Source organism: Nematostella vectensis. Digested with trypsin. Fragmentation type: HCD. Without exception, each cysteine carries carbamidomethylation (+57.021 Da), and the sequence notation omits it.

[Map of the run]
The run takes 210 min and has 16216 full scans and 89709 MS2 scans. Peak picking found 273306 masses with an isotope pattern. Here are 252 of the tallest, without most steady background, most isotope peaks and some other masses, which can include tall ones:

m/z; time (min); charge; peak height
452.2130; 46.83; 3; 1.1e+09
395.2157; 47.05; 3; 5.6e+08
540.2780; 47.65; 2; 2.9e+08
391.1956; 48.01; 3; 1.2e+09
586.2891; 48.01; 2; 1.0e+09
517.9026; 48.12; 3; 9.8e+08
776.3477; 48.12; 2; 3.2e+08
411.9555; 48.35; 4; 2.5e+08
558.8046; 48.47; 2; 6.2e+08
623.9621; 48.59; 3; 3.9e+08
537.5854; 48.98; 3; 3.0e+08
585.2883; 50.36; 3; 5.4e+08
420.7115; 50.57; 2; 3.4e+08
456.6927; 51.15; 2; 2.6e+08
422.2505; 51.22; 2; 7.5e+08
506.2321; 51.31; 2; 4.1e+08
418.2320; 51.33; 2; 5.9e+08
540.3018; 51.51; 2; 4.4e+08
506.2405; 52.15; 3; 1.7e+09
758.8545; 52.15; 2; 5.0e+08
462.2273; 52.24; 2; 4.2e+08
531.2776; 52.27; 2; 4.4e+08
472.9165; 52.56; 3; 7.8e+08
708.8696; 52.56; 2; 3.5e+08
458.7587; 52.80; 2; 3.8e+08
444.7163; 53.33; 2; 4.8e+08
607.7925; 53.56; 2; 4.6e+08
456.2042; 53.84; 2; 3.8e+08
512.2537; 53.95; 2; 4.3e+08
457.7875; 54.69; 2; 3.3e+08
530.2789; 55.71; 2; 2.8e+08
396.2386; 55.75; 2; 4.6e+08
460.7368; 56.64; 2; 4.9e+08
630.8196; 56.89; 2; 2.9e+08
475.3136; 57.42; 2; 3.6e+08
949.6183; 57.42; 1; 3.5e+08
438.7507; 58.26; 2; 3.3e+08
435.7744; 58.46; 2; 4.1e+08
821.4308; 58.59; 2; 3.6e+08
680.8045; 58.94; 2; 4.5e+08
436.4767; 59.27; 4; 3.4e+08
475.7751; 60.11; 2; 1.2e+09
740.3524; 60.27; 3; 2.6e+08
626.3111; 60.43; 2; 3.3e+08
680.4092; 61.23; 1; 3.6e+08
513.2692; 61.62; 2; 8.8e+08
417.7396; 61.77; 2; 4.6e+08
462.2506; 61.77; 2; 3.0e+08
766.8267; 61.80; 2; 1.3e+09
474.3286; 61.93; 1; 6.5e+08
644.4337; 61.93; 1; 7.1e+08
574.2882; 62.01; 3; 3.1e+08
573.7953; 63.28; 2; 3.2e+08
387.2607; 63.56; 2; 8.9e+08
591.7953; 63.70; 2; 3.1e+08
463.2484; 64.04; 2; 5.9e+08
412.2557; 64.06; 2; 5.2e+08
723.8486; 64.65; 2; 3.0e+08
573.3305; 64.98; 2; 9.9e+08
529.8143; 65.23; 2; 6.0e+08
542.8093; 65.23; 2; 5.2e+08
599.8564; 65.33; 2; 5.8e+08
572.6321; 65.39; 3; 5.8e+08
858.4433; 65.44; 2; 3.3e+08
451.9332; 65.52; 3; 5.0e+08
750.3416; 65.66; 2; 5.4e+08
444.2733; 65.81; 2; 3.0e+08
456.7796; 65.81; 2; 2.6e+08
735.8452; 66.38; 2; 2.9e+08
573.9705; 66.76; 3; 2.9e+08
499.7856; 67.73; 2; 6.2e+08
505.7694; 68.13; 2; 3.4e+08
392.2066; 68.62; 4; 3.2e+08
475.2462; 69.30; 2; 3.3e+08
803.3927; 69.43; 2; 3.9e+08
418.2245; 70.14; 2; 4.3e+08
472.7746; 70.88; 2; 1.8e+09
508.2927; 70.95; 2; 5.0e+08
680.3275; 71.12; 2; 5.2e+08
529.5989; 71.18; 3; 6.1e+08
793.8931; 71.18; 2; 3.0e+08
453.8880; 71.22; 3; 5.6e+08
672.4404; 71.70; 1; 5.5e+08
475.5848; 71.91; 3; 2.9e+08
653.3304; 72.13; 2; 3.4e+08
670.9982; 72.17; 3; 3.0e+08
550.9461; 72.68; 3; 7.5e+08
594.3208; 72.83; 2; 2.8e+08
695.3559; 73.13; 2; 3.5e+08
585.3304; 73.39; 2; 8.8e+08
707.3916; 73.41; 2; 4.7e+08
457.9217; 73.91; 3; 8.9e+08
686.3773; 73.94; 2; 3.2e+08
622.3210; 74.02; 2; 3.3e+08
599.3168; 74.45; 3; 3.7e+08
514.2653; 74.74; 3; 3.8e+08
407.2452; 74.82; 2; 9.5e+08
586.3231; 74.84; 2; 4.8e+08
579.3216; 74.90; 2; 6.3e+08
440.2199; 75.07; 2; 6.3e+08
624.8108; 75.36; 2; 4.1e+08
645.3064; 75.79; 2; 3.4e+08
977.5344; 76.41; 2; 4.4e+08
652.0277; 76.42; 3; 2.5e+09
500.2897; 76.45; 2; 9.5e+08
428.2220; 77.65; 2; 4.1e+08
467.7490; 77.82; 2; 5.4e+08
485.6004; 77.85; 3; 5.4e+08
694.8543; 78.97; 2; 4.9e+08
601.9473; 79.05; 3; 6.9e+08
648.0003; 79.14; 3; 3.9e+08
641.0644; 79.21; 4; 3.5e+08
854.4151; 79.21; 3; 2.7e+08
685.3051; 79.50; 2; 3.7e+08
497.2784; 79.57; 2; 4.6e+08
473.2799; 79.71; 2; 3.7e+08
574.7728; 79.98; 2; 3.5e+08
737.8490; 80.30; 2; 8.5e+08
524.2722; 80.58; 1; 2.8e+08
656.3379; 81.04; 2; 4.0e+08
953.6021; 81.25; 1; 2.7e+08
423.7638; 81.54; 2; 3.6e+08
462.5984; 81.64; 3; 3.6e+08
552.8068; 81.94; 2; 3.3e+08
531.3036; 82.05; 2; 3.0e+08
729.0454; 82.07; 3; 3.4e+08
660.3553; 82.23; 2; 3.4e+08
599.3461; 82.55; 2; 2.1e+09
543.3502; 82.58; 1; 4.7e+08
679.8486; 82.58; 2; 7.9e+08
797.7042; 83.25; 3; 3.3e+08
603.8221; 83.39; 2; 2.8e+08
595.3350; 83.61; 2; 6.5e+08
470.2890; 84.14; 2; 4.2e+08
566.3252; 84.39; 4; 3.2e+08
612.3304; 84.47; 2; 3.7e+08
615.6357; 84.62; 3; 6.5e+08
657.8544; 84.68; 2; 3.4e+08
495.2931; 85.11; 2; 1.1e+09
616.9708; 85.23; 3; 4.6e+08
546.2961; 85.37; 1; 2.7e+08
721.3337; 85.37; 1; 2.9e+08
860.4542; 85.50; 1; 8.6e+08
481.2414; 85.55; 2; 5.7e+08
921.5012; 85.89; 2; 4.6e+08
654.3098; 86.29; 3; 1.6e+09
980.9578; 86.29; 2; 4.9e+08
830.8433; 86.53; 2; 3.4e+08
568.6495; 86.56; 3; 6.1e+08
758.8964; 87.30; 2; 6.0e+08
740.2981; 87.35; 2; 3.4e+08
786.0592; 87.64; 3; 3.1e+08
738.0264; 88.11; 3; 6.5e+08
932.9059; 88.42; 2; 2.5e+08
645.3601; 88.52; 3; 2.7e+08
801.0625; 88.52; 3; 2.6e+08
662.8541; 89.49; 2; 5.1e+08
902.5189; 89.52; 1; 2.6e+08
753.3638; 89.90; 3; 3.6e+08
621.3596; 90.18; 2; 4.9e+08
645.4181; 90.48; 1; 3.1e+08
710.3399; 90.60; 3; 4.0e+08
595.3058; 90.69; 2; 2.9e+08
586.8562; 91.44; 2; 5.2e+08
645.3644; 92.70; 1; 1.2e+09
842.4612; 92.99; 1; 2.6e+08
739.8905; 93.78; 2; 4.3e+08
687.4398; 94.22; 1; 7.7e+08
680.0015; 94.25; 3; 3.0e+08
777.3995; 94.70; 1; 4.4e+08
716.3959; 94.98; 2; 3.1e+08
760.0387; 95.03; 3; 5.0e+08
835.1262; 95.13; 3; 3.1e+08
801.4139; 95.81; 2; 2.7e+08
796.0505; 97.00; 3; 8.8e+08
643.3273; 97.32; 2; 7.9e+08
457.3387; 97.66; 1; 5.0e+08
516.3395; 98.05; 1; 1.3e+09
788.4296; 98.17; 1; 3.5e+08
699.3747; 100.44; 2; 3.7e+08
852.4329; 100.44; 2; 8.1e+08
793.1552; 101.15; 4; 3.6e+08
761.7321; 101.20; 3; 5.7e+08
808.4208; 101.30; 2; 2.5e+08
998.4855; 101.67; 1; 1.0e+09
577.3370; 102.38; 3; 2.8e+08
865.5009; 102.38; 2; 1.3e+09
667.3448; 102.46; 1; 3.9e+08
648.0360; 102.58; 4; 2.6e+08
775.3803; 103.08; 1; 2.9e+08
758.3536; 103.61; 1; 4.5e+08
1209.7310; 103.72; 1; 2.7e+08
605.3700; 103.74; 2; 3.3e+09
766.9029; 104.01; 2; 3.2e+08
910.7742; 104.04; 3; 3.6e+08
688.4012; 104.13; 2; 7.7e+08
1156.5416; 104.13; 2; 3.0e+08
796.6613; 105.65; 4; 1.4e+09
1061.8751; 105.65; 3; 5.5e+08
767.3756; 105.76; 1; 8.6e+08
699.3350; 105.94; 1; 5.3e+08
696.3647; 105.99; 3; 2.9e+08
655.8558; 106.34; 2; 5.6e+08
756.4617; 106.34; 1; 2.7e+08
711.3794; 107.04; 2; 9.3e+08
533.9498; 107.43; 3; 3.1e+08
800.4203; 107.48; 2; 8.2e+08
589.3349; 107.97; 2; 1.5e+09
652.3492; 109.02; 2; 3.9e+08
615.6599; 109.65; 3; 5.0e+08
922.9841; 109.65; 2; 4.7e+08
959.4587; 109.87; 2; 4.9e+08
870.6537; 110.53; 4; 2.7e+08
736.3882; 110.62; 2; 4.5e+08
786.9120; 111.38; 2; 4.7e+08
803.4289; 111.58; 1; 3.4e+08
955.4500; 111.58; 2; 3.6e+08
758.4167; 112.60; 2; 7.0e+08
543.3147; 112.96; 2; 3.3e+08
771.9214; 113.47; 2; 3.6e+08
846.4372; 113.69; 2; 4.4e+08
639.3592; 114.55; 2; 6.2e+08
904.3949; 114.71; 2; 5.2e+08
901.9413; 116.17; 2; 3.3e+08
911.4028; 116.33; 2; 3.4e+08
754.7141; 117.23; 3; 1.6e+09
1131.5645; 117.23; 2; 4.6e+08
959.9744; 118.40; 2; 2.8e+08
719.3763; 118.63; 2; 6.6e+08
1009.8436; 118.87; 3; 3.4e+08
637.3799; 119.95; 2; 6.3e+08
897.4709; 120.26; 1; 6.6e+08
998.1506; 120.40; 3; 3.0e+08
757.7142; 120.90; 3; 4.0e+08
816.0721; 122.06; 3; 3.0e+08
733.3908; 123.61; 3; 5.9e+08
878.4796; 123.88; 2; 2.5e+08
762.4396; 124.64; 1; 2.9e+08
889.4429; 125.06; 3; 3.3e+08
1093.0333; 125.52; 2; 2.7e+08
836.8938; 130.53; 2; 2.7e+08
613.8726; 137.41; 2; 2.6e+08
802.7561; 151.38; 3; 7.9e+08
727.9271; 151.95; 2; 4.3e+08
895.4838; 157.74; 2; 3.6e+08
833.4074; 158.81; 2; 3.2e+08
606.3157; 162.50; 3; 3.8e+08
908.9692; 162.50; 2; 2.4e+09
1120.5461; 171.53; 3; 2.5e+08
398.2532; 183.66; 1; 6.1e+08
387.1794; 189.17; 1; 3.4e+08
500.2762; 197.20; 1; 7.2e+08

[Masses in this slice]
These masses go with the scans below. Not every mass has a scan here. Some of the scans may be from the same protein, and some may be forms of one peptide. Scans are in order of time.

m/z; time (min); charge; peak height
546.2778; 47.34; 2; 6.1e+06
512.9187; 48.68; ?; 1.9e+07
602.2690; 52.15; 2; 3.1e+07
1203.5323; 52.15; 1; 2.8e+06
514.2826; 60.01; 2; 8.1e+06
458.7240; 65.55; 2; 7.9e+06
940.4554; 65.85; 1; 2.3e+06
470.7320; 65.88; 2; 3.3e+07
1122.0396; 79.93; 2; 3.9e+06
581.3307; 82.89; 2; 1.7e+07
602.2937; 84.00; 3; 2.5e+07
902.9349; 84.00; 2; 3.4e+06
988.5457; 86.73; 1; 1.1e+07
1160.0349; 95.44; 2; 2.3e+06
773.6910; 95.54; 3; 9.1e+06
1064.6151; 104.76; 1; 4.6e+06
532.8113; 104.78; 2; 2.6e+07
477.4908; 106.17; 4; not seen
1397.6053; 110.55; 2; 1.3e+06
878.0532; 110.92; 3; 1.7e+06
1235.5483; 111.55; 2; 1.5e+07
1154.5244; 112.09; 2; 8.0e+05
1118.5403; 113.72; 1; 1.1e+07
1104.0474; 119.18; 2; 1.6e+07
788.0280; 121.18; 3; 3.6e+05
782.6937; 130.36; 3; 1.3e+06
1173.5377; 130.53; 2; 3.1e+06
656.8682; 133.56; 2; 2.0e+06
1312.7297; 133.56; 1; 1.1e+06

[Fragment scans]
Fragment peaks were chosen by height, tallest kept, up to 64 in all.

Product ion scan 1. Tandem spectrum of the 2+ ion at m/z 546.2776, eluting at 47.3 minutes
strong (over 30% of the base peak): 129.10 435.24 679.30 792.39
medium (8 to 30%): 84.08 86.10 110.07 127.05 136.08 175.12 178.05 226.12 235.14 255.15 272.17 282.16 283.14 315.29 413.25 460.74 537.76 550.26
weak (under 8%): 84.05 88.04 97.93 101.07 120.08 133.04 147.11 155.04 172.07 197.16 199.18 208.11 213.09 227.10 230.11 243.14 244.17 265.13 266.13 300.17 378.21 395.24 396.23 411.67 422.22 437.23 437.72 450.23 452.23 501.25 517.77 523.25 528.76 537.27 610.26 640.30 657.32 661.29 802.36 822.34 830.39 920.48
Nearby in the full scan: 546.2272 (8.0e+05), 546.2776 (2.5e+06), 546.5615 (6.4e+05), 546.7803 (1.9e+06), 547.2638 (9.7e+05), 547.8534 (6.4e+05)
Ion assignments:
| m/z | ion |
|---|---|
| 175.12 | y1 |
| 272.17 | y2 |
| 435.24 | y3 |
| 550.26 | y4 |
| 679.30 | y5 |
| 792.39 | y6 |
| 920.48 | y7 |
| 460.74 | y7^2 |
| 517.77 | y8^2 |
| 172.07 | b2 |
| 300.17 | b3 |
| 413.25 | b4 |
| 657.32 | b6 |
| 255.15 | y2-17 |
| 661.29 | y5-18 |
| 452.23 | y7-17^2 |
| 155.04 | b2-17 |
| 282.16 | b3-18 |
| 283.14 | b3-17 |
| 395.24 | b4-18 |
| 396.23 | b4-17 |
| 640.30 | b6-17 |
| 537.27 | prec-18^2 |
| 537.76 | prec-17^2 |
| 243.14 | internal NK |
| 84.05 | imm E-18 |
| 84.08 | imm K-17 |
| 86.10 | imm L/I |
| 88.04 | imm D |
| 136.08 | imm Y |
First choice: GNKIEDYPR, 99%
From: Beta-hexosaminidase (NEMVEDRAFT_v1g237718, A7RET7)

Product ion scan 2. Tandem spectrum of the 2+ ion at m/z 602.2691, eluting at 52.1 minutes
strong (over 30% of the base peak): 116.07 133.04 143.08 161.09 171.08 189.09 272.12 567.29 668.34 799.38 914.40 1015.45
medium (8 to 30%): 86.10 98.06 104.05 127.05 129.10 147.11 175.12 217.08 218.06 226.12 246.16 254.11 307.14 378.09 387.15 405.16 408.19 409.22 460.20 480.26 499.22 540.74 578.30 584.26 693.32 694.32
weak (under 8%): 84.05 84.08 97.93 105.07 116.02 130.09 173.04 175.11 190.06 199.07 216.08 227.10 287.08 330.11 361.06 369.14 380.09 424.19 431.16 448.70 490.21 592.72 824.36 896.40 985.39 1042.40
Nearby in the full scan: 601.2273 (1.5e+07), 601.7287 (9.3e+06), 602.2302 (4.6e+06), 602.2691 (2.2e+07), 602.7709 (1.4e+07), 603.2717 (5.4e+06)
Ion assignments:
| m/z | ion |
|---|---|
| 175.12 | y1 |
| 246.16 | y2 |
| 409.22 | y3 |
| 480.26 | y4 |
| 567.29 | y5 |
| 668.34 | y6 |
| 799.38 | y7 |
| 914.40 | y8 |
| 1015.45 | y9 |
| 189.09 | b2 |
| 405.16 | b4 |
| 896.40 | y8-18 |
| 448.70 | y8-18^2 |
| 499.22 | y9-18^2 |
| 171.08 | b2-18 |
| 272.12 | b3-18 |
| 387.15 | b4-18 |
| 161.09 | a2 |
| 199.07 | internal TD-18 |
| 217.08 | internal TD |
| 104.05 | imm M |
First choice: STTDMTSAYAR, 99%
From: Beta-hexosaminidase (NEMVEDRAFT_v1g237718, A7RET7)

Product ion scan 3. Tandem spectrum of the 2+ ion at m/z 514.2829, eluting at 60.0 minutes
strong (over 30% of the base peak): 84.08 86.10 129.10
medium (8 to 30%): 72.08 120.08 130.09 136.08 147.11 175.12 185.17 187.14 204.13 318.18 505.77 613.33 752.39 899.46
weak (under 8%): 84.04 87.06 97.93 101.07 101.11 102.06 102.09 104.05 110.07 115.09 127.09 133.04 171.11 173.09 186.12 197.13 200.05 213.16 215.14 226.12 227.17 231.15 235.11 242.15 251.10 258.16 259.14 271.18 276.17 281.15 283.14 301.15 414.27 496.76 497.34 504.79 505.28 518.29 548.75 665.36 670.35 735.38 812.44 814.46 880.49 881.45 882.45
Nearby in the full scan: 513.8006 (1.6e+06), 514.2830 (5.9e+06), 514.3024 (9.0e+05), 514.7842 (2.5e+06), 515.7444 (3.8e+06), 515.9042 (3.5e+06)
Ion assignments:
| m/z | ion |
|---|---|
| 147.11 | y1 |
| 204.13 | y2 |
| 318.18 | y3 |
| 518.29 | y5 |
| 665.36 | y6 |
| 752.39 | y7 |
| 899.46 | y8 |
| 276.17 | b2 |
| 881.45 | b8 |
| 129.10 | y1-18 |
| 130.09 | y1-17 |
| 186.12 | y2-18 |
| 301.15 | y3-17 |
| 258.16 | b2-18 |
| 259.14 | b2-17 |
| 101.11 | a1 |
| 505.77 | prec-17^2 |
| 84.08 | imm K-17 |
| 86.10 | imm L/I |
| 87.06 | imm N |
| 120.08 | imm F |
First choice: KFSFSINGK, 99%
From: Beta-hexosaminidase (NEMVEDRAFT_v1g237718, A7RET7)

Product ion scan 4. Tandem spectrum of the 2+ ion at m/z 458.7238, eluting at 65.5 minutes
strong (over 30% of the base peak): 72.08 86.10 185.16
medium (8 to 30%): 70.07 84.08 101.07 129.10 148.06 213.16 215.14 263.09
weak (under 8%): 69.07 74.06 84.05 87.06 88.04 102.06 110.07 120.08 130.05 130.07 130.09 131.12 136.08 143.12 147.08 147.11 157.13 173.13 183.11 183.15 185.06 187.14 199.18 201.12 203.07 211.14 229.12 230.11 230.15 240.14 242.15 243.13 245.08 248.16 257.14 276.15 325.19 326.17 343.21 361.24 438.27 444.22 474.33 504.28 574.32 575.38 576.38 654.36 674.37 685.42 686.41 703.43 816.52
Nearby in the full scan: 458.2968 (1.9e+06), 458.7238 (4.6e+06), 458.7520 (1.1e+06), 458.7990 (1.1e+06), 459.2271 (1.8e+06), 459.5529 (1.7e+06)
Ion assignments:
| m/z | ion |
|---|---|
| 148.06 | y1 |
| 263.09 | y2 |
| 444.22 | b3 |
| 654.36 | b5 |
| 130.05 | y1-18 |
| 245.08 | y2-18 |
| 240.14 | b2-18 |
| 230.15 | a2 |
| 326.17 | internal PID |
| 70.07 | imm P |
| 84.05 | imm E-18 |
| 84.08 | imm K-17 |
| 86.10 | imm L/I |
| 88.04 | imm D |
| 102.06 | imm E |
First choice: KEWPIDE, 80%; another sequence or form, 20%
From: Beta-hexosaminidase (NEMVEDRAFT_v1g237718, A7RET7), if the peptide is right

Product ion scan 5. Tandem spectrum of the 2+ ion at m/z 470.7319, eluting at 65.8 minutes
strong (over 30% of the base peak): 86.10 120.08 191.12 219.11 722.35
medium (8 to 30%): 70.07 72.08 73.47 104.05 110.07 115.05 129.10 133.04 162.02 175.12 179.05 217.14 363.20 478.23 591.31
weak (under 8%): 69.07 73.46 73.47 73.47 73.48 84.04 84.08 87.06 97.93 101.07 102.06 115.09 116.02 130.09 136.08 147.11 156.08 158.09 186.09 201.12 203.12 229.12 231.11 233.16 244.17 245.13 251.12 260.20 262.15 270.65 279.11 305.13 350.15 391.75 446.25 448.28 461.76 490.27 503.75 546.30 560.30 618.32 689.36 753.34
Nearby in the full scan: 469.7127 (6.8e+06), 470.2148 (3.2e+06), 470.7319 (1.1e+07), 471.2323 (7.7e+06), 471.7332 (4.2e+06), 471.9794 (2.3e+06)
Ion assignments:
| m/z | ion |
|---|---|
| 175.12 | y1 |
| 262.15 | y2 |
| 363.20 | y3 |
| 478.23 | y4 |
| 591.31 | y5 |
| 722.35 | y6 |
| 219.11 | b2 |
| 350.15 | b3 |
| 158.09 | y1-17 |
| 191.12 | a2 |
| 201.12 | internal ID-28 |
| 217.14 | internal MI-28 |
| 229.12 | internal ID |
| 245.13 | internal MI |
| 251.12 | internal FM-28 |
| 279.11 | internal FM |
| 86.10 | imm L/I |
| 104.05 | imm M |
| 120.08 | imm F |
First choice: AFMIDTSR, 99%
From: Beta-hexosaminidase (NEMVEDRAFT_v1g237718, A7RET7)

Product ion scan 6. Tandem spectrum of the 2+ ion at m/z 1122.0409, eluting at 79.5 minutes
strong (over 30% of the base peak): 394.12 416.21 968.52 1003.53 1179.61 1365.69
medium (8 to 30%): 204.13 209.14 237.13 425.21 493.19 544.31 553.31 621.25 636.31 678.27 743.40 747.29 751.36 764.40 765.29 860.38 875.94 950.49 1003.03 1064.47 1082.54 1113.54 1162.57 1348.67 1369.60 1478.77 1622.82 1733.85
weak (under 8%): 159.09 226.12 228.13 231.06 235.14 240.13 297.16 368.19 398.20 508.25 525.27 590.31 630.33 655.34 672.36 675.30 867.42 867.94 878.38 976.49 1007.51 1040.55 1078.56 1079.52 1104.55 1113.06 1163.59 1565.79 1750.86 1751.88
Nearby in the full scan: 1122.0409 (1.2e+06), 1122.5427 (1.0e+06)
Ion assignments:
| m/z | ion |
|---|---|
| 204.13 | y2 |
| 416.21 | y4 |
| 544.31 | y5 |
| 672.36 | y6 |
| 743.40 | y7 |
| 968.52 | y9 |
| 1082.54 | y10 |
| 1179.61 | y11 |
| 590.31 | y11^2 |
| 1365.69 | y12 |
| 1478.77 | y13 |
| 1565.79 | y14 |
| 1622.82 | y15 |
| 1750.86 | y16 |
| 875.94 | y16^2 |
| 231.06 | b2 |
| 394.12 | b3 |
| 493.19 | b4 |
| 621.25 | b5 |
| 678.27 | b6 |
| 878.38 | b8 |
| 1064.47 | b9 |
| 398.20 | y4-18 |
| 655.34 | y6-17 |
| 1162.57 | y11-17 |
| 1348.67 | y12-17 |
| 1733.85 | y16-17 |
| 867.42 | y16-17^2 |
| 747.29 | b7-18 |
| 860.38 | b8-18 |
| 226.12 | internal PQ |
| 228.13 | internal VQ |
| 297.16 | internal PQA |
| 425.21 | internal PQAQ |
| 508.25 | internal PNPQA |
| 553.31 | internal PQAQK |
| 636.31 | internal PNPQAQ |
| 159.09 | imm W |
| 1751.88 | y16 M+1 |
First choice: DDYVQGSIWPNPQAQKPDGK, 99%
From: Beta-hexosaminidase (NEMVEDRAFT_v1g237718, A7RET7)

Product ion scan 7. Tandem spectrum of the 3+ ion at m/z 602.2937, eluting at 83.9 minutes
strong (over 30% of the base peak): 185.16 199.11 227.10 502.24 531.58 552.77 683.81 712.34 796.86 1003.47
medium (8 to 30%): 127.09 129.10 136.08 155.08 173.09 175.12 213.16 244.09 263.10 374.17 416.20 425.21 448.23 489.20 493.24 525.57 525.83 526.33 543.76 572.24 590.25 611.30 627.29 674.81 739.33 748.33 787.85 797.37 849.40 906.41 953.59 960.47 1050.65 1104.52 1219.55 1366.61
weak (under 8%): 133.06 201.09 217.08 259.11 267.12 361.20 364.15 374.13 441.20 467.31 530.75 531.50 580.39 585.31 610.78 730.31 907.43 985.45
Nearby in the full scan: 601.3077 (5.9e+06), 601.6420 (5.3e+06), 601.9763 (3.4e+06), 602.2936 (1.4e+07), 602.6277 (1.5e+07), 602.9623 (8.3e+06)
Ion assignments:
| m/z | ion |
|---|---|
| 175.12 | y1 |
| 361.20 | y2 |
| 448.23 | y3 |
| 611.30 | y4 |
| 712.34 | y5 |
| 849.40 | y6 |
| 425.21 | y6^2 |
| 1003.47 | y8 |
| 502.24 | y8^2 |
| 1104.52 | y9 |
| 552.77 | y9^2 |
| 1219.55 | y10 |
| 1366.61 | y11 |
| 683.81 | y11^2 |
| 748.33 | y12^2 |
| 796.86 | y13^2 |
| 531.58 | y13^3 |
| 213.16 | b2 |
| 416.20 | y6-18^2 |
| 985.45 | y8-18 |
| 493.24 | y8-18^2 |
| 543.76 | y9-18^2 |
| 674.81 | y11-18^2 |
| 739.33 | y12-18^2 |
| 787.85 | y13-18^2 |
| 185.16 | a2 |
| 127.09 | internal PG-28 |
| 155.08 | internal PG |
| 199.11 | internal TP |
| 217.08 | internal DT |
| 227.10 | internal PE |
| 263.10 | internal FD |
| 364.15 | internal FDT |
| 374.17 | internal PEF |
| 489.20 | internal PEFD |
| 590.25 | internal PEFDT |
| 136.08 | imm Y |
First choice: VIPEFDTPGHTYSWR, 99%
From: Beta-hexosaminidase (NEMVEDRAFT_v1g237718, A7RET7)

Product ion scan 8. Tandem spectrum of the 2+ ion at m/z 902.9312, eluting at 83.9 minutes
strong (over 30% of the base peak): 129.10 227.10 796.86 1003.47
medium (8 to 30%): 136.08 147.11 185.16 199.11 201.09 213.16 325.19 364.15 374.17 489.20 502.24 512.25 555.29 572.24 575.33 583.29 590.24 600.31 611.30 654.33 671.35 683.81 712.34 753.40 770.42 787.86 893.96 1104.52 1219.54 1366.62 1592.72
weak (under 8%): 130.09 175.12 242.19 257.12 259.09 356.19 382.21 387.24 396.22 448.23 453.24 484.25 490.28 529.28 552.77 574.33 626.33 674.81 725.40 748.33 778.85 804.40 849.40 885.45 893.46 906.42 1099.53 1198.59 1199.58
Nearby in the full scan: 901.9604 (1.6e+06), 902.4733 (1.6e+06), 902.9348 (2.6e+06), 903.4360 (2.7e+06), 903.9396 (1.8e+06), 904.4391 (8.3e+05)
The same neutral mass as scan 7, in a different charge state and at about the same time. The peaks in common include scan 7's y8^2, y9, y9^2, y10, y11, y11^2, y12^2 and y13^2.
Ion assignments:
| m/z | ion |
|---|---|
| 175.12 | y1 |
| 448.23 | y3 |
| 611.30 | y4 |
| 712.34 | y5 |
| 849.40 | y6 |
| 906.42 | y7 |
| 1003.47 | y8 |
| 502.24 | y8^2 |
| 1104.52 | y9 |
| 552.77 | y9^2 |
| 1219.54 | y10 |
| 1366.62 | y11 |
| 683.81 | y11^2 |
| 748.33 | y12^2 |
| 1592.72 | y13 |
| 796.86 | y13^2 |
| 213.16 | b2 |
| 674.81 | y11-18^2 |
| 787.86 | y13-18^2 |
| 185.16 | a2 |
| 199.11 | internal TP |
| 227.10 | internal PE |
| 364.15 | internal FDT |
| 374.17 | internal PEF |
| 489.20 | internal PEFD |
| 590.24 | internal PEFDT |
| 136.08 | imm Y |
First choice: VIPEFDTPGHTYSWR, 90%
From: Beta-hexosaminidase (NEMVEDRAFT_v1g237718, A7RET7)

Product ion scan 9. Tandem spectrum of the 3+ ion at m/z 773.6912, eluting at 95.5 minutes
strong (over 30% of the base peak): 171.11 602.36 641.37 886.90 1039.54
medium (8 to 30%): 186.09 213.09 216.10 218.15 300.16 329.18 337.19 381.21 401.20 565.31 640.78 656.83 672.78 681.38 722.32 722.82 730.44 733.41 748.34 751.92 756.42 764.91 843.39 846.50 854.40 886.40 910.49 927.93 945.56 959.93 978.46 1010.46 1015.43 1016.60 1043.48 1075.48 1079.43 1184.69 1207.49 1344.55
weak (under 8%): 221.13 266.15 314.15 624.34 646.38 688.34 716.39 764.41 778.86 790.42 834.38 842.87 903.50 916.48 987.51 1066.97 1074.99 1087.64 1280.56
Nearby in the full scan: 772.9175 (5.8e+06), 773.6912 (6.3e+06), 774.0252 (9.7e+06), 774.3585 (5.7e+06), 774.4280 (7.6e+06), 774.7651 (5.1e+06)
Ion assignments:
| m/z | ion |
|---|---|
| 218.15 | y2 |
| 381.21 | y3 |
| 748.34 | y6 |
| 1079.43 | y9 |
| 1207.49 | y10 |
| 1344.55 | y11 |
| 672.78 | y11^2 |
| 722.32 | y12^2 |
| 778.86 | y13^2 |
| 842.87 | y14^2 |
| 886.40 | y15^2 |
| 959.93 | y16^2 |
| 1010.46 | y17^2 |
| 1074.99 | y18^2 |
| 171.11 | b2 |
| 300.16 | b3 |
| 401.20 | b4 |
| 1015.43 | y9-64 |
| 1280.56 | y11-64 |
| 640.78 | y11-64^2 |
| 834.38 | y14-17^2 |
| 854.40 | y15-64^2 |
| 927.93 | y16-64^2 |
| 978.46 | y17-64^2 |
| 329.18 | internal SQI |
| 722.82 | y12^2 M+1 |
| 886.90 | y15^2 M+1 |
| 1075.48 | y18^2 M+1 |
First choice: GLETFSQIVHQSEDGM(ox)YYAK, 99%
From: Beta-hexosaminidase (NEMVEDRAFT_v1g237718, A7RET7)

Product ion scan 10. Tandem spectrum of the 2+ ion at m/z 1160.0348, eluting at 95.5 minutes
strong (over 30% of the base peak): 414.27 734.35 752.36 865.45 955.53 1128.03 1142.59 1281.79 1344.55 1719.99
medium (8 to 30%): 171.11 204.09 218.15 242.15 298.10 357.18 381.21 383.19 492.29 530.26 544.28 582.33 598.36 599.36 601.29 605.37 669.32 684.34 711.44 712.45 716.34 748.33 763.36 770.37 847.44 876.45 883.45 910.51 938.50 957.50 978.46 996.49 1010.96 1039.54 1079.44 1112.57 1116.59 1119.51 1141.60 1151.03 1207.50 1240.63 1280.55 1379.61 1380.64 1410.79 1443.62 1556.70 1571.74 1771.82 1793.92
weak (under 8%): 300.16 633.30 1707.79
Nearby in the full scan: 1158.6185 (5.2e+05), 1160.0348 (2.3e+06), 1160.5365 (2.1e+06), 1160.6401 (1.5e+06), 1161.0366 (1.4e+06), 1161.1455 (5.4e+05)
Same neutral mass as scan 9, at another charge and at about the same time. The peaks in common include that scan's b2, b3, y2, y3, y6, y9, y10 and y11.
Ion assignments:
| m/z | ion |
|---|---|
| 218.15 | y2 |
| 381.21 | y3 |
| 544.28 | y4 |
| 748.33 | y6 |
| 1079.44 | y9 |
| 1207.50 | y10 |
| 1344.55 | y11 |
| 1443.62 | y12 |
| 1556.70 | y13 |
| 1771.82 | y15 |
| 171.11 | b2 |
| 300.16 | b3 |
| 763.36 | b7 |
| 876.45 | b8 |
| 1112.57 | b10 |
| 1240.63 | b11 |
| 1571.74 | b14 |
| 684.34 | y6-64 |
| 1280.55 | y11-64 |
| 1707.79 | y15-64 |
| 383.19 | b4-18 |
| 530.26 | b5-18 |
| 957.50 | b9-18 |
| 1128.03 | prec-64^2 |
| 1151.03 | prec-18^2 |
First choice: GLETFSQIVHQSEDGM(ox)YYAK, 99%
From: Beta-hexosaminidase (NEMVEDRAFT_v1g237718, A7RET7)

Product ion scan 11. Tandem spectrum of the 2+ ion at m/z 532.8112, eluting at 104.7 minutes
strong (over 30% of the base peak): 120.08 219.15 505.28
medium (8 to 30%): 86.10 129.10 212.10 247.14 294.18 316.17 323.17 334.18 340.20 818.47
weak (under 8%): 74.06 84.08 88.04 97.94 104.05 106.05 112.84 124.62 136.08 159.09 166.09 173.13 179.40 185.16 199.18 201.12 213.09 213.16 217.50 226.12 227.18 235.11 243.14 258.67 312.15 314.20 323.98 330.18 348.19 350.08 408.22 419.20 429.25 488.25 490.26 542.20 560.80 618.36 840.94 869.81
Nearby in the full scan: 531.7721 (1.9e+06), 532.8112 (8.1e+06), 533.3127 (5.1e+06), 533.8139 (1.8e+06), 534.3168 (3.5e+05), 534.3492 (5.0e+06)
Ion assignments:
| m/z | ion |
|---|---|
| 166.09 | y1 |
| 294.18 | y2 |
| 408.22 | y3 |
| 505.28 | y4 |
| 618.36 | y5 |
| 818.47 | y7 |
| 247.14 | b2 |
| 334.18 | b3 |
| 488.25 | y4-17 |
| 316.17 | b3-18 |
| 429.25 | b4-18 |
| 219.15 | a2 |
| 173.13 | internal SL-28 |
| 199.18 | internal LL-28 |
| 201.12 | internal SL |
| 212.10 | internal PN |
| 227.18 | internal LL |
| 235.11 | internal FS |
| 243.14 | internal NK |
| 314.20 | internal SLL |
| 330.18 | internal FSL-18 |
| 340.20 | internal PNK |
| 348.19 | internal FSL |
| 84.08 | imm K-17 |
| 86.10 | imm L/I |
| 120.08 | imm F |
First choice: VFSLLPNKF, 99%
From: Beta-hexosaminidase (NEMVEDRAFT_v1g237718, A7RET7)

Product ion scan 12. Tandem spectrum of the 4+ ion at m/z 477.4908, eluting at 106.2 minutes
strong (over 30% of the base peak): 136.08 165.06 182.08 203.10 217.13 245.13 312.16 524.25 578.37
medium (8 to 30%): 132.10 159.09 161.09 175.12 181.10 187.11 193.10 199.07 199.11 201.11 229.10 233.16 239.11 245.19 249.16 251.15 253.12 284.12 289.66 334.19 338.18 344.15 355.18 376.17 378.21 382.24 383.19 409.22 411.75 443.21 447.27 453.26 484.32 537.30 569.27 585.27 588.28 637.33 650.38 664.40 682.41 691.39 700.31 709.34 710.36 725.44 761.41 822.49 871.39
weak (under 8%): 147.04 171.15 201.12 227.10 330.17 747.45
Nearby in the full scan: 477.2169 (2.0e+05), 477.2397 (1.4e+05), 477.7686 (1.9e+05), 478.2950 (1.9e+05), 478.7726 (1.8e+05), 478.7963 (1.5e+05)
Ion assignments:
| m/z | ion |
|---|---|
| 175.12 | y1 |
| 409.22 | y3 |
| 524.25 | y4 |
| 637.33 | y5 |
| 239.11 | b2 |
| 338.18 | b3 |
| 588.28 | b5 |
| 871.39 | b8 |
| 136.08 | imm Y |
First choice: THVYSPADVADIIDYAR at M+1, 95%
From: Beta-hexosaminidase (NEMVEDRAFT_v1g237718, A7RET7)

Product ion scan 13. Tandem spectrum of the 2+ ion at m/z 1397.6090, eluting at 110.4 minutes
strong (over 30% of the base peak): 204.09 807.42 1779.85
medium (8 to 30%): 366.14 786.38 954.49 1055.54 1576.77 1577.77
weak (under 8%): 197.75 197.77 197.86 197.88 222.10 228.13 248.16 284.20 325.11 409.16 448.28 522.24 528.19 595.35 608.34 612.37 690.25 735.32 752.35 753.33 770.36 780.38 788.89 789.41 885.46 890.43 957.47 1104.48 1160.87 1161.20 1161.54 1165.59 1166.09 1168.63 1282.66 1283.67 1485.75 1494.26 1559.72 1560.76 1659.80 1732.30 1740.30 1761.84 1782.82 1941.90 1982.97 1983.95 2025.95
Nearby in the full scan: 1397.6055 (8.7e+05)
Ion assignments:
| m/z | ion |
|---|---|
| 248.16 | y2 |
| 448.28 | y4 |
| 595.35 | y5 |
| 807.42 | y7 |
| 954.49 | y8 |
| 1055.54 | y9 |
| 1168.63 | y10 |
| 1282.66 | y11 |
| 409.16 | b3 |
| 522.24 | b4 |
| 770.36 | b6 |
| 752.35 | b6-18 |
| 753.33 | b6-17 |
| 204.09 | HexNAc |
| 366.14 | HexHexNAc |
| 528.19 | Hex2HexNAc |
| 788.89 | Y0^2 |
| 890.43 | Y1^2 |
| 1576.77 | Y0 |
| 1779.85 | Y1 |
| 228.13 | internal NL |
| 1283.67 | y11 M+1 |
| 1577.77 | Y0 M+1 |
First choice: YMN(HexNAc2Hex5)LTFPDFTVTK at M+1, 90%
From: Beta-hexosaminidase (NEMVEDRAFT_v1g237718, A7RET7)

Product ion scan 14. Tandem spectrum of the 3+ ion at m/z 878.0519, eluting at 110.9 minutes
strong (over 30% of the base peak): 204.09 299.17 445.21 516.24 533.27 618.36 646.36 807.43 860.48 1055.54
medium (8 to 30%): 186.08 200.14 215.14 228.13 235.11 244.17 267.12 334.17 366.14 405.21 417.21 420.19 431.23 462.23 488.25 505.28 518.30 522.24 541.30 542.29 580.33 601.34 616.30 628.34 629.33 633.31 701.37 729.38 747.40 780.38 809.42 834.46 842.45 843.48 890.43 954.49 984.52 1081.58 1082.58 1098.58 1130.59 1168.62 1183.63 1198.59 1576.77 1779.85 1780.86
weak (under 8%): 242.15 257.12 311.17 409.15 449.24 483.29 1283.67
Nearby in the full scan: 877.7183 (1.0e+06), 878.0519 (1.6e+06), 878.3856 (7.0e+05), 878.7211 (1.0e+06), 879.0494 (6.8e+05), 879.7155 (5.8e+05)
Ion assignments:
| m/z | ion |
|---|---|
| 807.43 | y7 |
| 954.49 | y8 |
| 1055.54 | y9 |
| 1168.62 | y10 |
| 409.15 | b3 |
| 522.24 | b4 |
| 267.12 | a2 |
| 186.08 | HexNAc-H2O |
| 204.09 | HexNAc |
| 366.14 | HexHexNAc |
| 890.43 | Y1^2 |
| 1576.77 | Y0 |
| 1779.85 | Y1 |
| 449.24 | internal FTVT |
| 1780.86 | Y1 M+1 |
First choice: YMN(HexNAc2Hex4)LTFPDFTVTK at M+1, 90%
From: Beta-hexosaminidase (NEMVEDRAFT_v1g237718, A7RET7)

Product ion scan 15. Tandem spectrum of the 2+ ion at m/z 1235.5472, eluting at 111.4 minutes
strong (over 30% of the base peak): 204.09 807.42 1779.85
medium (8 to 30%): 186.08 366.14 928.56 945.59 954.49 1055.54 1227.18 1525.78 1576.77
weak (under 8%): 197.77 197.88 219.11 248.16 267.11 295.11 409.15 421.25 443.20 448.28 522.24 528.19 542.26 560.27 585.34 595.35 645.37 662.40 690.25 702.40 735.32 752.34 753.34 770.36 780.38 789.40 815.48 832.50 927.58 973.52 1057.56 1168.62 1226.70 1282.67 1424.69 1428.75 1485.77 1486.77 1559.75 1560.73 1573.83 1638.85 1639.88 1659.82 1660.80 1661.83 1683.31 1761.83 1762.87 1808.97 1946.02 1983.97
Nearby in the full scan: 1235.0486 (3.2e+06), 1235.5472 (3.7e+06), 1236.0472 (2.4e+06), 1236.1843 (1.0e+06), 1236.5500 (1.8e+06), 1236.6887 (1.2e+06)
Ion assignments:
| m/z | ion |
|---|---|
| 248.16 | y2 |
| 448.28 | y4 |
| 595.35 | y5 |
| 807.42 | y7 |
| 954.49 | y8 |
| 1055.54 | y9 |
| 1168.62 | y10 |
| 1282.67 | y11 |
| 295.11 | b2 |
| 409.15 | b3 |
| 522.24 | b4 |
| 770.36 | b6 |
| 789.40 | y7-18 |
| 752.34 | b6-18 |
| 753.34 | b6-17 |
| 267.11 | a2 |
| 186.08 | HexNAc-H2O |
| 204.09 | HexNAc |
| 366.14 | HexHexNAc |
| 528.19 | Hex2HexNAc |
| 1576.77 | Y0 |
| 1779.85 | Y1 |
| 560.27 | internal PDFTV |
First choice: YMN(HexNAc2Hex3)LTFPDFTVTK at M+1, 90%
From: Beta-hexosaminidase (NEMVEDRAFT_v1g237718, A7RET7)

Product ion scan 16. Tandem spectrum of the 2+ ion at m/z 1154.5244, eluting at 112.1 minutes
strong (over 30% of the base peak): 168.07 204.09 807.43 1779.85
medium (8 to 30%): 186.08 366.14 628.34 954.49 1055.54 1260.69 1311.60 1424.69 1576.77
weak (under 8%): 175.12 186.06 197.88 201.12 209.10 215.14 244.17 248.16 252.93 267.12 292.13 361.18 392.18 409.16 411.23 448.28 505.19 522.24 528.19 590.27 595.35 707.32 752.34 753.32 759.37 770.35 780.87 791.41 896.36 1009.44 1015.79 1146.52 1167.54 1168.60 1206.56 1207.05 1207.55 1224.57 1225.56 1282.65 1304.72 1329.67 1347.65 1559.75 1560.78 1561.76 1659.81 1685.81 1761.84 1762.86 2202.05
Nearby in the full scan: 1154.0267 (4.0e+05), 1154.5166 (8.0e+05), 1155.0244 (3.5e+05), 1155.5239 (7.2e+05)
Ion assignments:
| m/z | ion |
|---|---|
| 248.16 | y2 |
| 448.28 | y4 |
| 595.35 | y5 |
| 807.43 | y7 |
| 954.49 | y8 |
| 1055.54 | y9 |
| 1282.65 | y11 |
| 409.16 | b3 |
| 522.24 | b4 |
| 770.35 | b6 |
| 752.34 | b6-18 |
| 753.32 | b6-17 |
| 1311.60 | b11-18 |
| 267.12 | a2 |
| 168.07 | HexNAc-2H2O |
| 186.08 | HexNAc-H2O |
| 204.09 | HexNAc |
| 366.14 | HexHexNAc |
| 528.19 | Hex2HexNAc |
| 1576.77 | Y0 |
| 1779.85 | Y1 |
| 201.12 | internal TV |
| 215.14 | internal LT |
First choice: YMN(HexNAc2Hex2)LTFPDFTVTK at M+1, 90%
From: Beta-hexosaminidase (NEMVEDRAFT_v1g237718, A7RET7)

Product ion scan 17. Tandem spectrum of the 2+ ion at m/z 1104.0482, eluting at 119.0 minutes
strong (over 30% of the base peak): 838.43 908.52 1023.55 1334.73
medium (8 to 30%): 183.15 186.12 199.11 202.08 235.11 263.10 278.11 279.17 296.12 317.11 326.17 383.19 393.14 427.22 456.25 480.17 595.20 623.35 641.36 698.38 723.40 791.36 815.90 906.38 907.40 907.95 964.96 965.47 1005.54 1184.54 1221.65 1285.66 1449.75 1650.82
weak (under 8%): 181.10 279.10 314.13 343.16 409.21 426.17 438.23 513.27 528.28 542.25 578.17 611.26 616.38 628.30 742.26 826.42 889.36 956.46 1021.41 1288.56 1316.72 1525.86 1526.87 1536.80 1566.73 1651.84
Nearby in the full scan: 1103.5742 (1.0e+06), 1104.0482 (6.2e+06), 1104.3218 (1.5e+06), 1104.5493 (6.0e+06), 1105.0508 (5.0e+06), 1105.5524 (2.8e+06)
Ion assignments:
| m/z | ion |
|---|---|
| 279.17 | y2 |
| 1184.54 | y10 |
| 1566.73 | y14 |
| 186.12 | b2 |
| 528.28 | b6 |
| 641.36 | b7 |
| 698.38 | b8 |
| 908.52 | b10 |
| 1023.55 | b11 |
| 1221.65 | b13 |
| 1334.73 | b14 |
| 1449.75 | b15 |
| 1536.80 | b16 |
| 1650.82 | b17 |
| 964.96 | b19^2 |
| 623.35 | b7-18 |
| 1005.54 | b11-18 |
| 1316.72 | b14-18 |
| 956.46 | b19-17^2 |
| 181.10 | internal PT-18 |
| 199.11 | internal PT |
| 202.08 | internal SN |
| 235.11 | internal DF-28 |
| 263.10 | internal DF |
| 278.11 | internal NY |
| 279.10 | internal YD |
| 296.12 | internal DPT-18 |
| 314.13 | internal DPT |
| 317.11 | internal DSN |
| 326.17 | internal PID |
| 343.16 | internal PTGS |
| 383.19 | internal GPID |
| 393.14 | internal NYD |
| 426.17 | internal YDF |
| 427.22 | internal IDPT |
| 456.25 | internal PTGSL |
| 480.17 | internal DSNY |
| 513.27 | internal PTGSLG |
| 965.47 | b19^2 M+1 |
First choice: GKPTGSLGPIDPTIDSNYDFL, 99%
From: Beta-hexosaminidase (NEMVEDRAFT_v1g237718, A7RET7)

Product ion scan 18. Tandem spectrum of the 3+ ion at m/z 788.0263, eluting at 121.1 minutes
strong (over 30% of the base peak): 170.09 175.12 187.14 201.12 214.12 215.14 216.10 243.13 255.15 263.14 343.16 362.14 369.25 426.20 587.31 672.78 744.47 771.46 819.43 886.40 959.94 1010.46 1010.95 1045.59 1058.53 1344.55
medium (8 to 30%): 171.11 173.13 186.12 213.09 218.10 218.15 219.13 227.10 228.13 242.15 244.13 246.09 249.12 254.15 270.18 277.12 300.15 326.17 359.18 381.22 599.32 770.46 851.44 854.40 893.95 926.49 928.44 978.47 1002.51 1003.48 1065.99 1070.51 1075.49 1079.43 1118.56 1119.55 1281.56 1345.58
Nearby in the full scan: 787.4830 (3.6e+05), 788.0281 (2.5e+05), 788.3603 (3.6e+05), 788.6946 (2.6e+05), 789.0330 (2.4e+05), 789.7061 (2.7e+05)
Ion assignments:
| m/z | ion |
|---|---|
| 218.15 | y2 |
| 381.22 | y3 |
| 1079.43 | y9 |
| 1344.55 | y11 |
| 672.78 | y11^2 |
| 886.40 | y15^2 |
| 959.94 | y16^2 |
| 1010.46 | y17^2 |
| 214.12 | b2 |
| 343.16 | b3 |
| 201.12 | y2-17 |
| 854.40 | y15-64^2 |
| 426.20 | b4-18 |
| 186.12 | a2 |
First choice: (carb)-GLETFSQIVHQSEDGM(ox)YYAK, 40%; another sequence or form, 60%
From: Beta-hexosaminidase (NEMVEDRAFT_v1g237718, A7RET7), if the peptide is right

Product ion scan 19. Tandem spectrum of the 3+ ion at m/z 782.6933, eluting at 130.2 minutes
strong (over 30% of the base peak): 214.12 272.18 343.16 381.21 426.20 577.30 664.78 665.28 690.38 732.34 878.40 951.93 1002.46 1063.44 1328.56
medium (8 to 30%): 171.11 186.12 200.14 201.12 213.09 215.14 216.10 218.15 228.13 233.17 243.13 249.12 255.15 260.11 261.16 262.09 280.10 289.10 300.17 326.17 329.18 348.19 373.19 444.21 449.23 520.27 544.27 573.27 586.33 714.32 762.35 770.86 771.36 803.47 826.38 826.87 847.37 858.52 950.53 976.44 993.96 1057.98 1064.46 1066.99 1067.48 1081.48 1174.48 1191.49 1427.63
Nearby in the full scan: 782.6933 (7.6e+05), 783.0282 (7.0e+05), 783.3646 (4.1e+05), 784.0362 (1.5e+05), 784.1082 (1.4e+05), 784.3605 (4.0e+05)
Relative to scan 10, this peptide measures about 27.00 Da heavier. Shared peaks include scan 10's y2, y3 and y4.
Ion assignments:
| m/z | ion |
|---|---|
| 218.15 | y2 |
| 381.21 | y3 |
| 544.27 | y4 |
| 732.34 | y6 |
| 847.37 | y7 |
| 1063.44 | y9 |
| 1191.49 | y10 |
| 1328.56 | y11 |
| 664.78 | y11^2 |
| 1427.63 | y12 |
| 714.32 | y12^2 |
| 770.86 | y13^2 |
| 878.40 | y15^2 |
| 951.93 | y16^2 |
| 1002.46 | y17^2 |
| 1066.99 | y18^2 |
| 214.12 | b2 |
| 343.16 | b3 |
| 444.21 | b4 |
| 200.14 | y2-18 |
| 201.12 | y2-17 |
| 1174.48 | y10-17 |
| 762.35 | y13-17^2 |
| 826.38 | y14-17^2 |
| 1057.98 | y18-18^2 |
| 426.20 | b4-18 |
| 573.27 | b5-18 |
| 186.12 | a2 |
| 215.14 | internal LE-28 |
| 216.10 | internal SQ |
| 243.13 | internal LE |
| 249.12 | internal TF |
| 329.18 | internal SQI |
| 665.28 | y11^2 M+1 |
| 771.36 | y13^2 M+1 |
| 1067.48 | y18^2 M+1 |
First choice: (carb)-GLETFSQIVHQSEDGMYYAK, 85%; another sequence or form, 15%
From: Beta-hexosaminidase (NEMVEDRAFT_v1g237718, A7RET7)

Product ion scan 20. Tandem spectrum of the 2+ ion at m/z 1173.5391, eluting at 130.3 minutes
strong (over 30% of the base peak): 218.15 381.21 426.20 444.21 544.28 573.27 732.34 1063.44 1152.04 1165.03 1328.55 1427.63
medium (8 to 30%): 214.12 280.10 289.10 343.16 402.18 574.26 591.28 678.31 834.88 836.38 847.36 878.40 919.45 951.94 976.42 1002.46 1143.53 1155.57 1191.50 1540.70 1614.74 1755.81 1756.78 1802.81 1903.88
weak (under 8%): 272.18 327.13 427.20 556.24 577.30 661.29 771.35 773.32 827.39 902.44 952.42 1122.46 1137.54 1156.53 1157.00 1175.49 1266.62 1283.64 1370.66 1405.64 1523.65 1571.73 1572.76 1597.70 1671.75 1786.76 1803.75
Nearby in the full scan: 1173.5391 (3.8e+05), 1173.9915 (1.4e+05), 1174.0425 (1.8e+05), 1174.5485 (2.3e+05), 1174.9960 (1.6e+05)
Same neutral mass as scan 19, in a different charge state and at about the same time. Recurring here: scan 19's y7, y9, y10, y11, y12, y15^2, y16^2 and y17^2.
Ion assignments:
| m/z | ion |
|---|---|
| 218.15 | y2 |
| 381.21 | y3 |
| 544.28 | y4 |
| 732.34 | y6 |
| 847.36 | y7 |
| 976.42 | y8 |
| 1063.44 | y9 |
| 1191.50 | y10 |
| 1328.55 | y11 |
| 1427.63 | y12 |
| 1540.70 | y13 |
| 834.88 | y14^2 |
| 1755.81 | y15 |
| 878.40 | y15^2 |
| 951.94 | y16^2 |
| 1002.46 | y17^2 |
| 214.12 | b2 |
| 343.16 | b3 |
| 444.21 | b4 |
| 591.28 | b5 |
| 678.31 | b6 |
| 919.45 | b8 |
| 1155.57 | b10 |
| 1283.64 | b11 |
| 1370.66 | b12 |
| 1614.74 | b14 |
| 1671.75 | b15 |
| 836.38 | b15^2 |
| 1802.81 | b16 |
| 426.20 | b4-18 |
| 573.27 | b5-18 |
| 902.44 | b8-17 |
| 1266.62 | b11-17 |
| 1597.70 | b14-17 |
| 827.39 | b15-18^2 |
| 1165.03 | prec-17^2 |
| 327.13 | internal YY |
First choice: (carb)-GLETFSQIVHQSEDGMYYAK, 60%; another sequence or form, 40%
From: Beta-hexosaminidase (NEMVEDRAFT_v1g237718, A7RET7), if the peptide is right

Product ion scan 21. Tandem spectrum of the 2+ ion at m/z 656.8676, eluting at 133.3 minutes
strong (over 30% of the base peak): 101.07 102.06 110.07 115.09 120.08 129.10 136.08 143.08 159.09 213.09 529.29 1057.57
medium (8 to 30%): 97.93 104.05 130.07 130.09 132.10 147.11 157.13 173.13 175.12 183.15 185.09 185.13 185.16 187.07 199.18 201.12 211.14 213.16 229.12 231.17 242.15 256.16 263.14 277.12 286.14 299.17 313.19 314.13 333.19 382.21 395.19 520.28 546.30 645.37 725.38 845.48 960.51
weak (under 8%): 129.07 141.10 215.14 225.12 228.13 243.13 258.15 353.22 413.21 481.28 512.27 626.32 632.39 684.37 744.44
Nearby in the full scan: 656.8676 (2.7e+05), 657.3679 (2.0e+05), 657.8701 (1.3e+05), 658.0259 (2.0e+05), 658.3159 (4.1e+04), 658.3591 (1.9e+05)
Ion assignments:
| m/z | ion |
|---|---|
| 147.11 | y1 |
| 333.19 | y2 |
| 546.30 | y4 |
| 645.37 | y5 |
| 744.44 | y6 |
| 845.48 | y7 |
| 960.51 | y8 |
| 1057.57 | y9 |
| 529.29 | y9^2 |
| 143.08 | b1 |
| 256.16 | b2 |
| 353.22 | b3 |
| 129.10 | y1-18 |
| 130.09 | y1-17 |
| 520.28 | y9-18^2 |
| 115.09 | a1 |
| 313.19 | internal VVN |
| 314.13 | internal PDT |
| 413.21 | internal PDTV |
| 512.27 | internal PDTVV |
| 626.32 | internal PDTVVN |
| 159.09 | imm W |
First choice: (carb)-VLPDTVVNVWK, 85%; another sequence or form, 15%
From: Beta-hexosaminidase (NEMVEDRAFT_v1g237718, A7RET7)

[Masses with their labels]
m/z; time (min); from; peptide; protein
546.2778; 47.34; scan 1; GNKIEDYPR; Beta-hexosaminidase (A7RET7)
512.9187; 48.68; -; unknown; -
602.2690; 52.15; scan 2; STTDMTSAYAR; Beta-hexosaminidase (A7RET7)
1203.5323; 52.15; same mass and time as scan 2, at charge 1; STTDMTSAYAR; Beta-hexosaminidase (A7RET7)
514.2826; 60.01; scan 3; KFSFSINGK; Beta-hexosaminidase (A7RET7)
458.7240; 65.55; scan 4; KEWPIDE (uncertain); Beta-hexosaminidase (A7RET7), if the peptide is right
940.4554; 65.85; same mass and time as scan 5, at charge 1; AFMIDTSR; Beta-hexosaminidase (A7RET7)
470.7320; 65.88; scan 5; AFMIDTSR; Beta-hexosaminidase (A7RET7)
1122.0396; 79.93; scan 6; DDYVQGSIWPNPQAQKPDGK; Beta-hexosaminidase (A7RET7)
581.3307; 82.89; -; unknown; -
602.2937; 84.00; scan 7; VIPEFDTPGHTYSWR; Beta-hexosaminidase (A7RET7)
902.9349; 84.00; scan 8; VIPEFDTPGHTYSWR; Beta-hexosaminidase (A7RET7)
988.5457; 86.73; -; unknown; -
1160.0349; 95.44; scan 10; GLETFSQIVHQSEDGM(ox)YYAK; Beta-hexosaminidase (A7RET7)
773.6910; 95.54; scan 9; GLETFSQIVHQSEDGM(ox)YYAK; Beta-hexosaminidase (A7RET7)
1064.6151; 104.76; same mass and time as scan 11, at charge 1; VFSLLPNKF; Beta-hexosaminidase (A7RET7)
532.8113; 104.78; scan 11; VFSLLPNKF; Beta-hexosaminidase (A7RET7)
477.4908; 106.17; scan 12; THVYSPADVADIIDYAR at M+1; Beta-hexosaminidase (A7RET7)
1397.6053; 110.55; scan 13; YMN(HexNAc2Hex5)LTFPDFTVTK at M+1; Beta-hexosaminidase (A7RET7)
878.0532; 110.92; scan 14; YMN(HexNAc2Hex4)LTFPDFTVTK at M+1; Beta-hexosaminidase (A7RET7)
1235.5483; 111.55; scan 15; YMN(HexNAc2Hex3)LTFPDFTVTK at M+1; Beta-hexosaminidase (A7RET7)
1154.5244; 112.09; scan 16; YMN(HexNAc2Hex2)LTFPDFTVTK at M+1; Beta-hexosaminidase (A7RET7)
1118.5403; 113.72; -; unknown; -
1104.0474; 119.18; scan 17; GKPTGSLGPIDPTIDSNYDFL; Beta-hexosaminidase (A7RET7)
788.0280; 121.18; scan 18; (carb)-GLETFSQIVHQSEDGM(ox)YYAK (only a guess); Beta-hexosaminidase (A7RET7), if the peptide is right
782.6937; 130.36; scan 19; (carb)-GLETFSQIVHQSEDGMYYAK; Beta-hexosaminidase (A7RET7)
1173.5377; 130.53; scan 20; (carb)-GLETFSQIVHQSEDGMYYAK (uncertain); Beta-hexosaminidase (A7RET7), if the peptide is right
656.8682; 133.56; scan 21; (carb)-VLPDTVVNVWK; Beta-hexosaminidase (A7RET7)
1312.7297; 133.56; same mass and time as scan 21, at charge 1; (carb)-VLPDTVVNVWK; Beta-hexosaminidase (A7RET7)

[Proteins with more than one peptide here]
- Scans 1, 2, 3, 5, 6, 7, 8, 9, 10, 11, 12, 13, 14, 15, 16, 17, 19 and 21: 12 peptides of Beta-hexosaminidase (NEMVEDRAFT_v1g237718, A7RET7). These scans cover residues 43-78, 90-102, 154-182, 187-194, 247-263, 269-283, 297-317, 399-409 and 502-512 of its 544 residues. Scans 4, 18 and 20 may belong here too.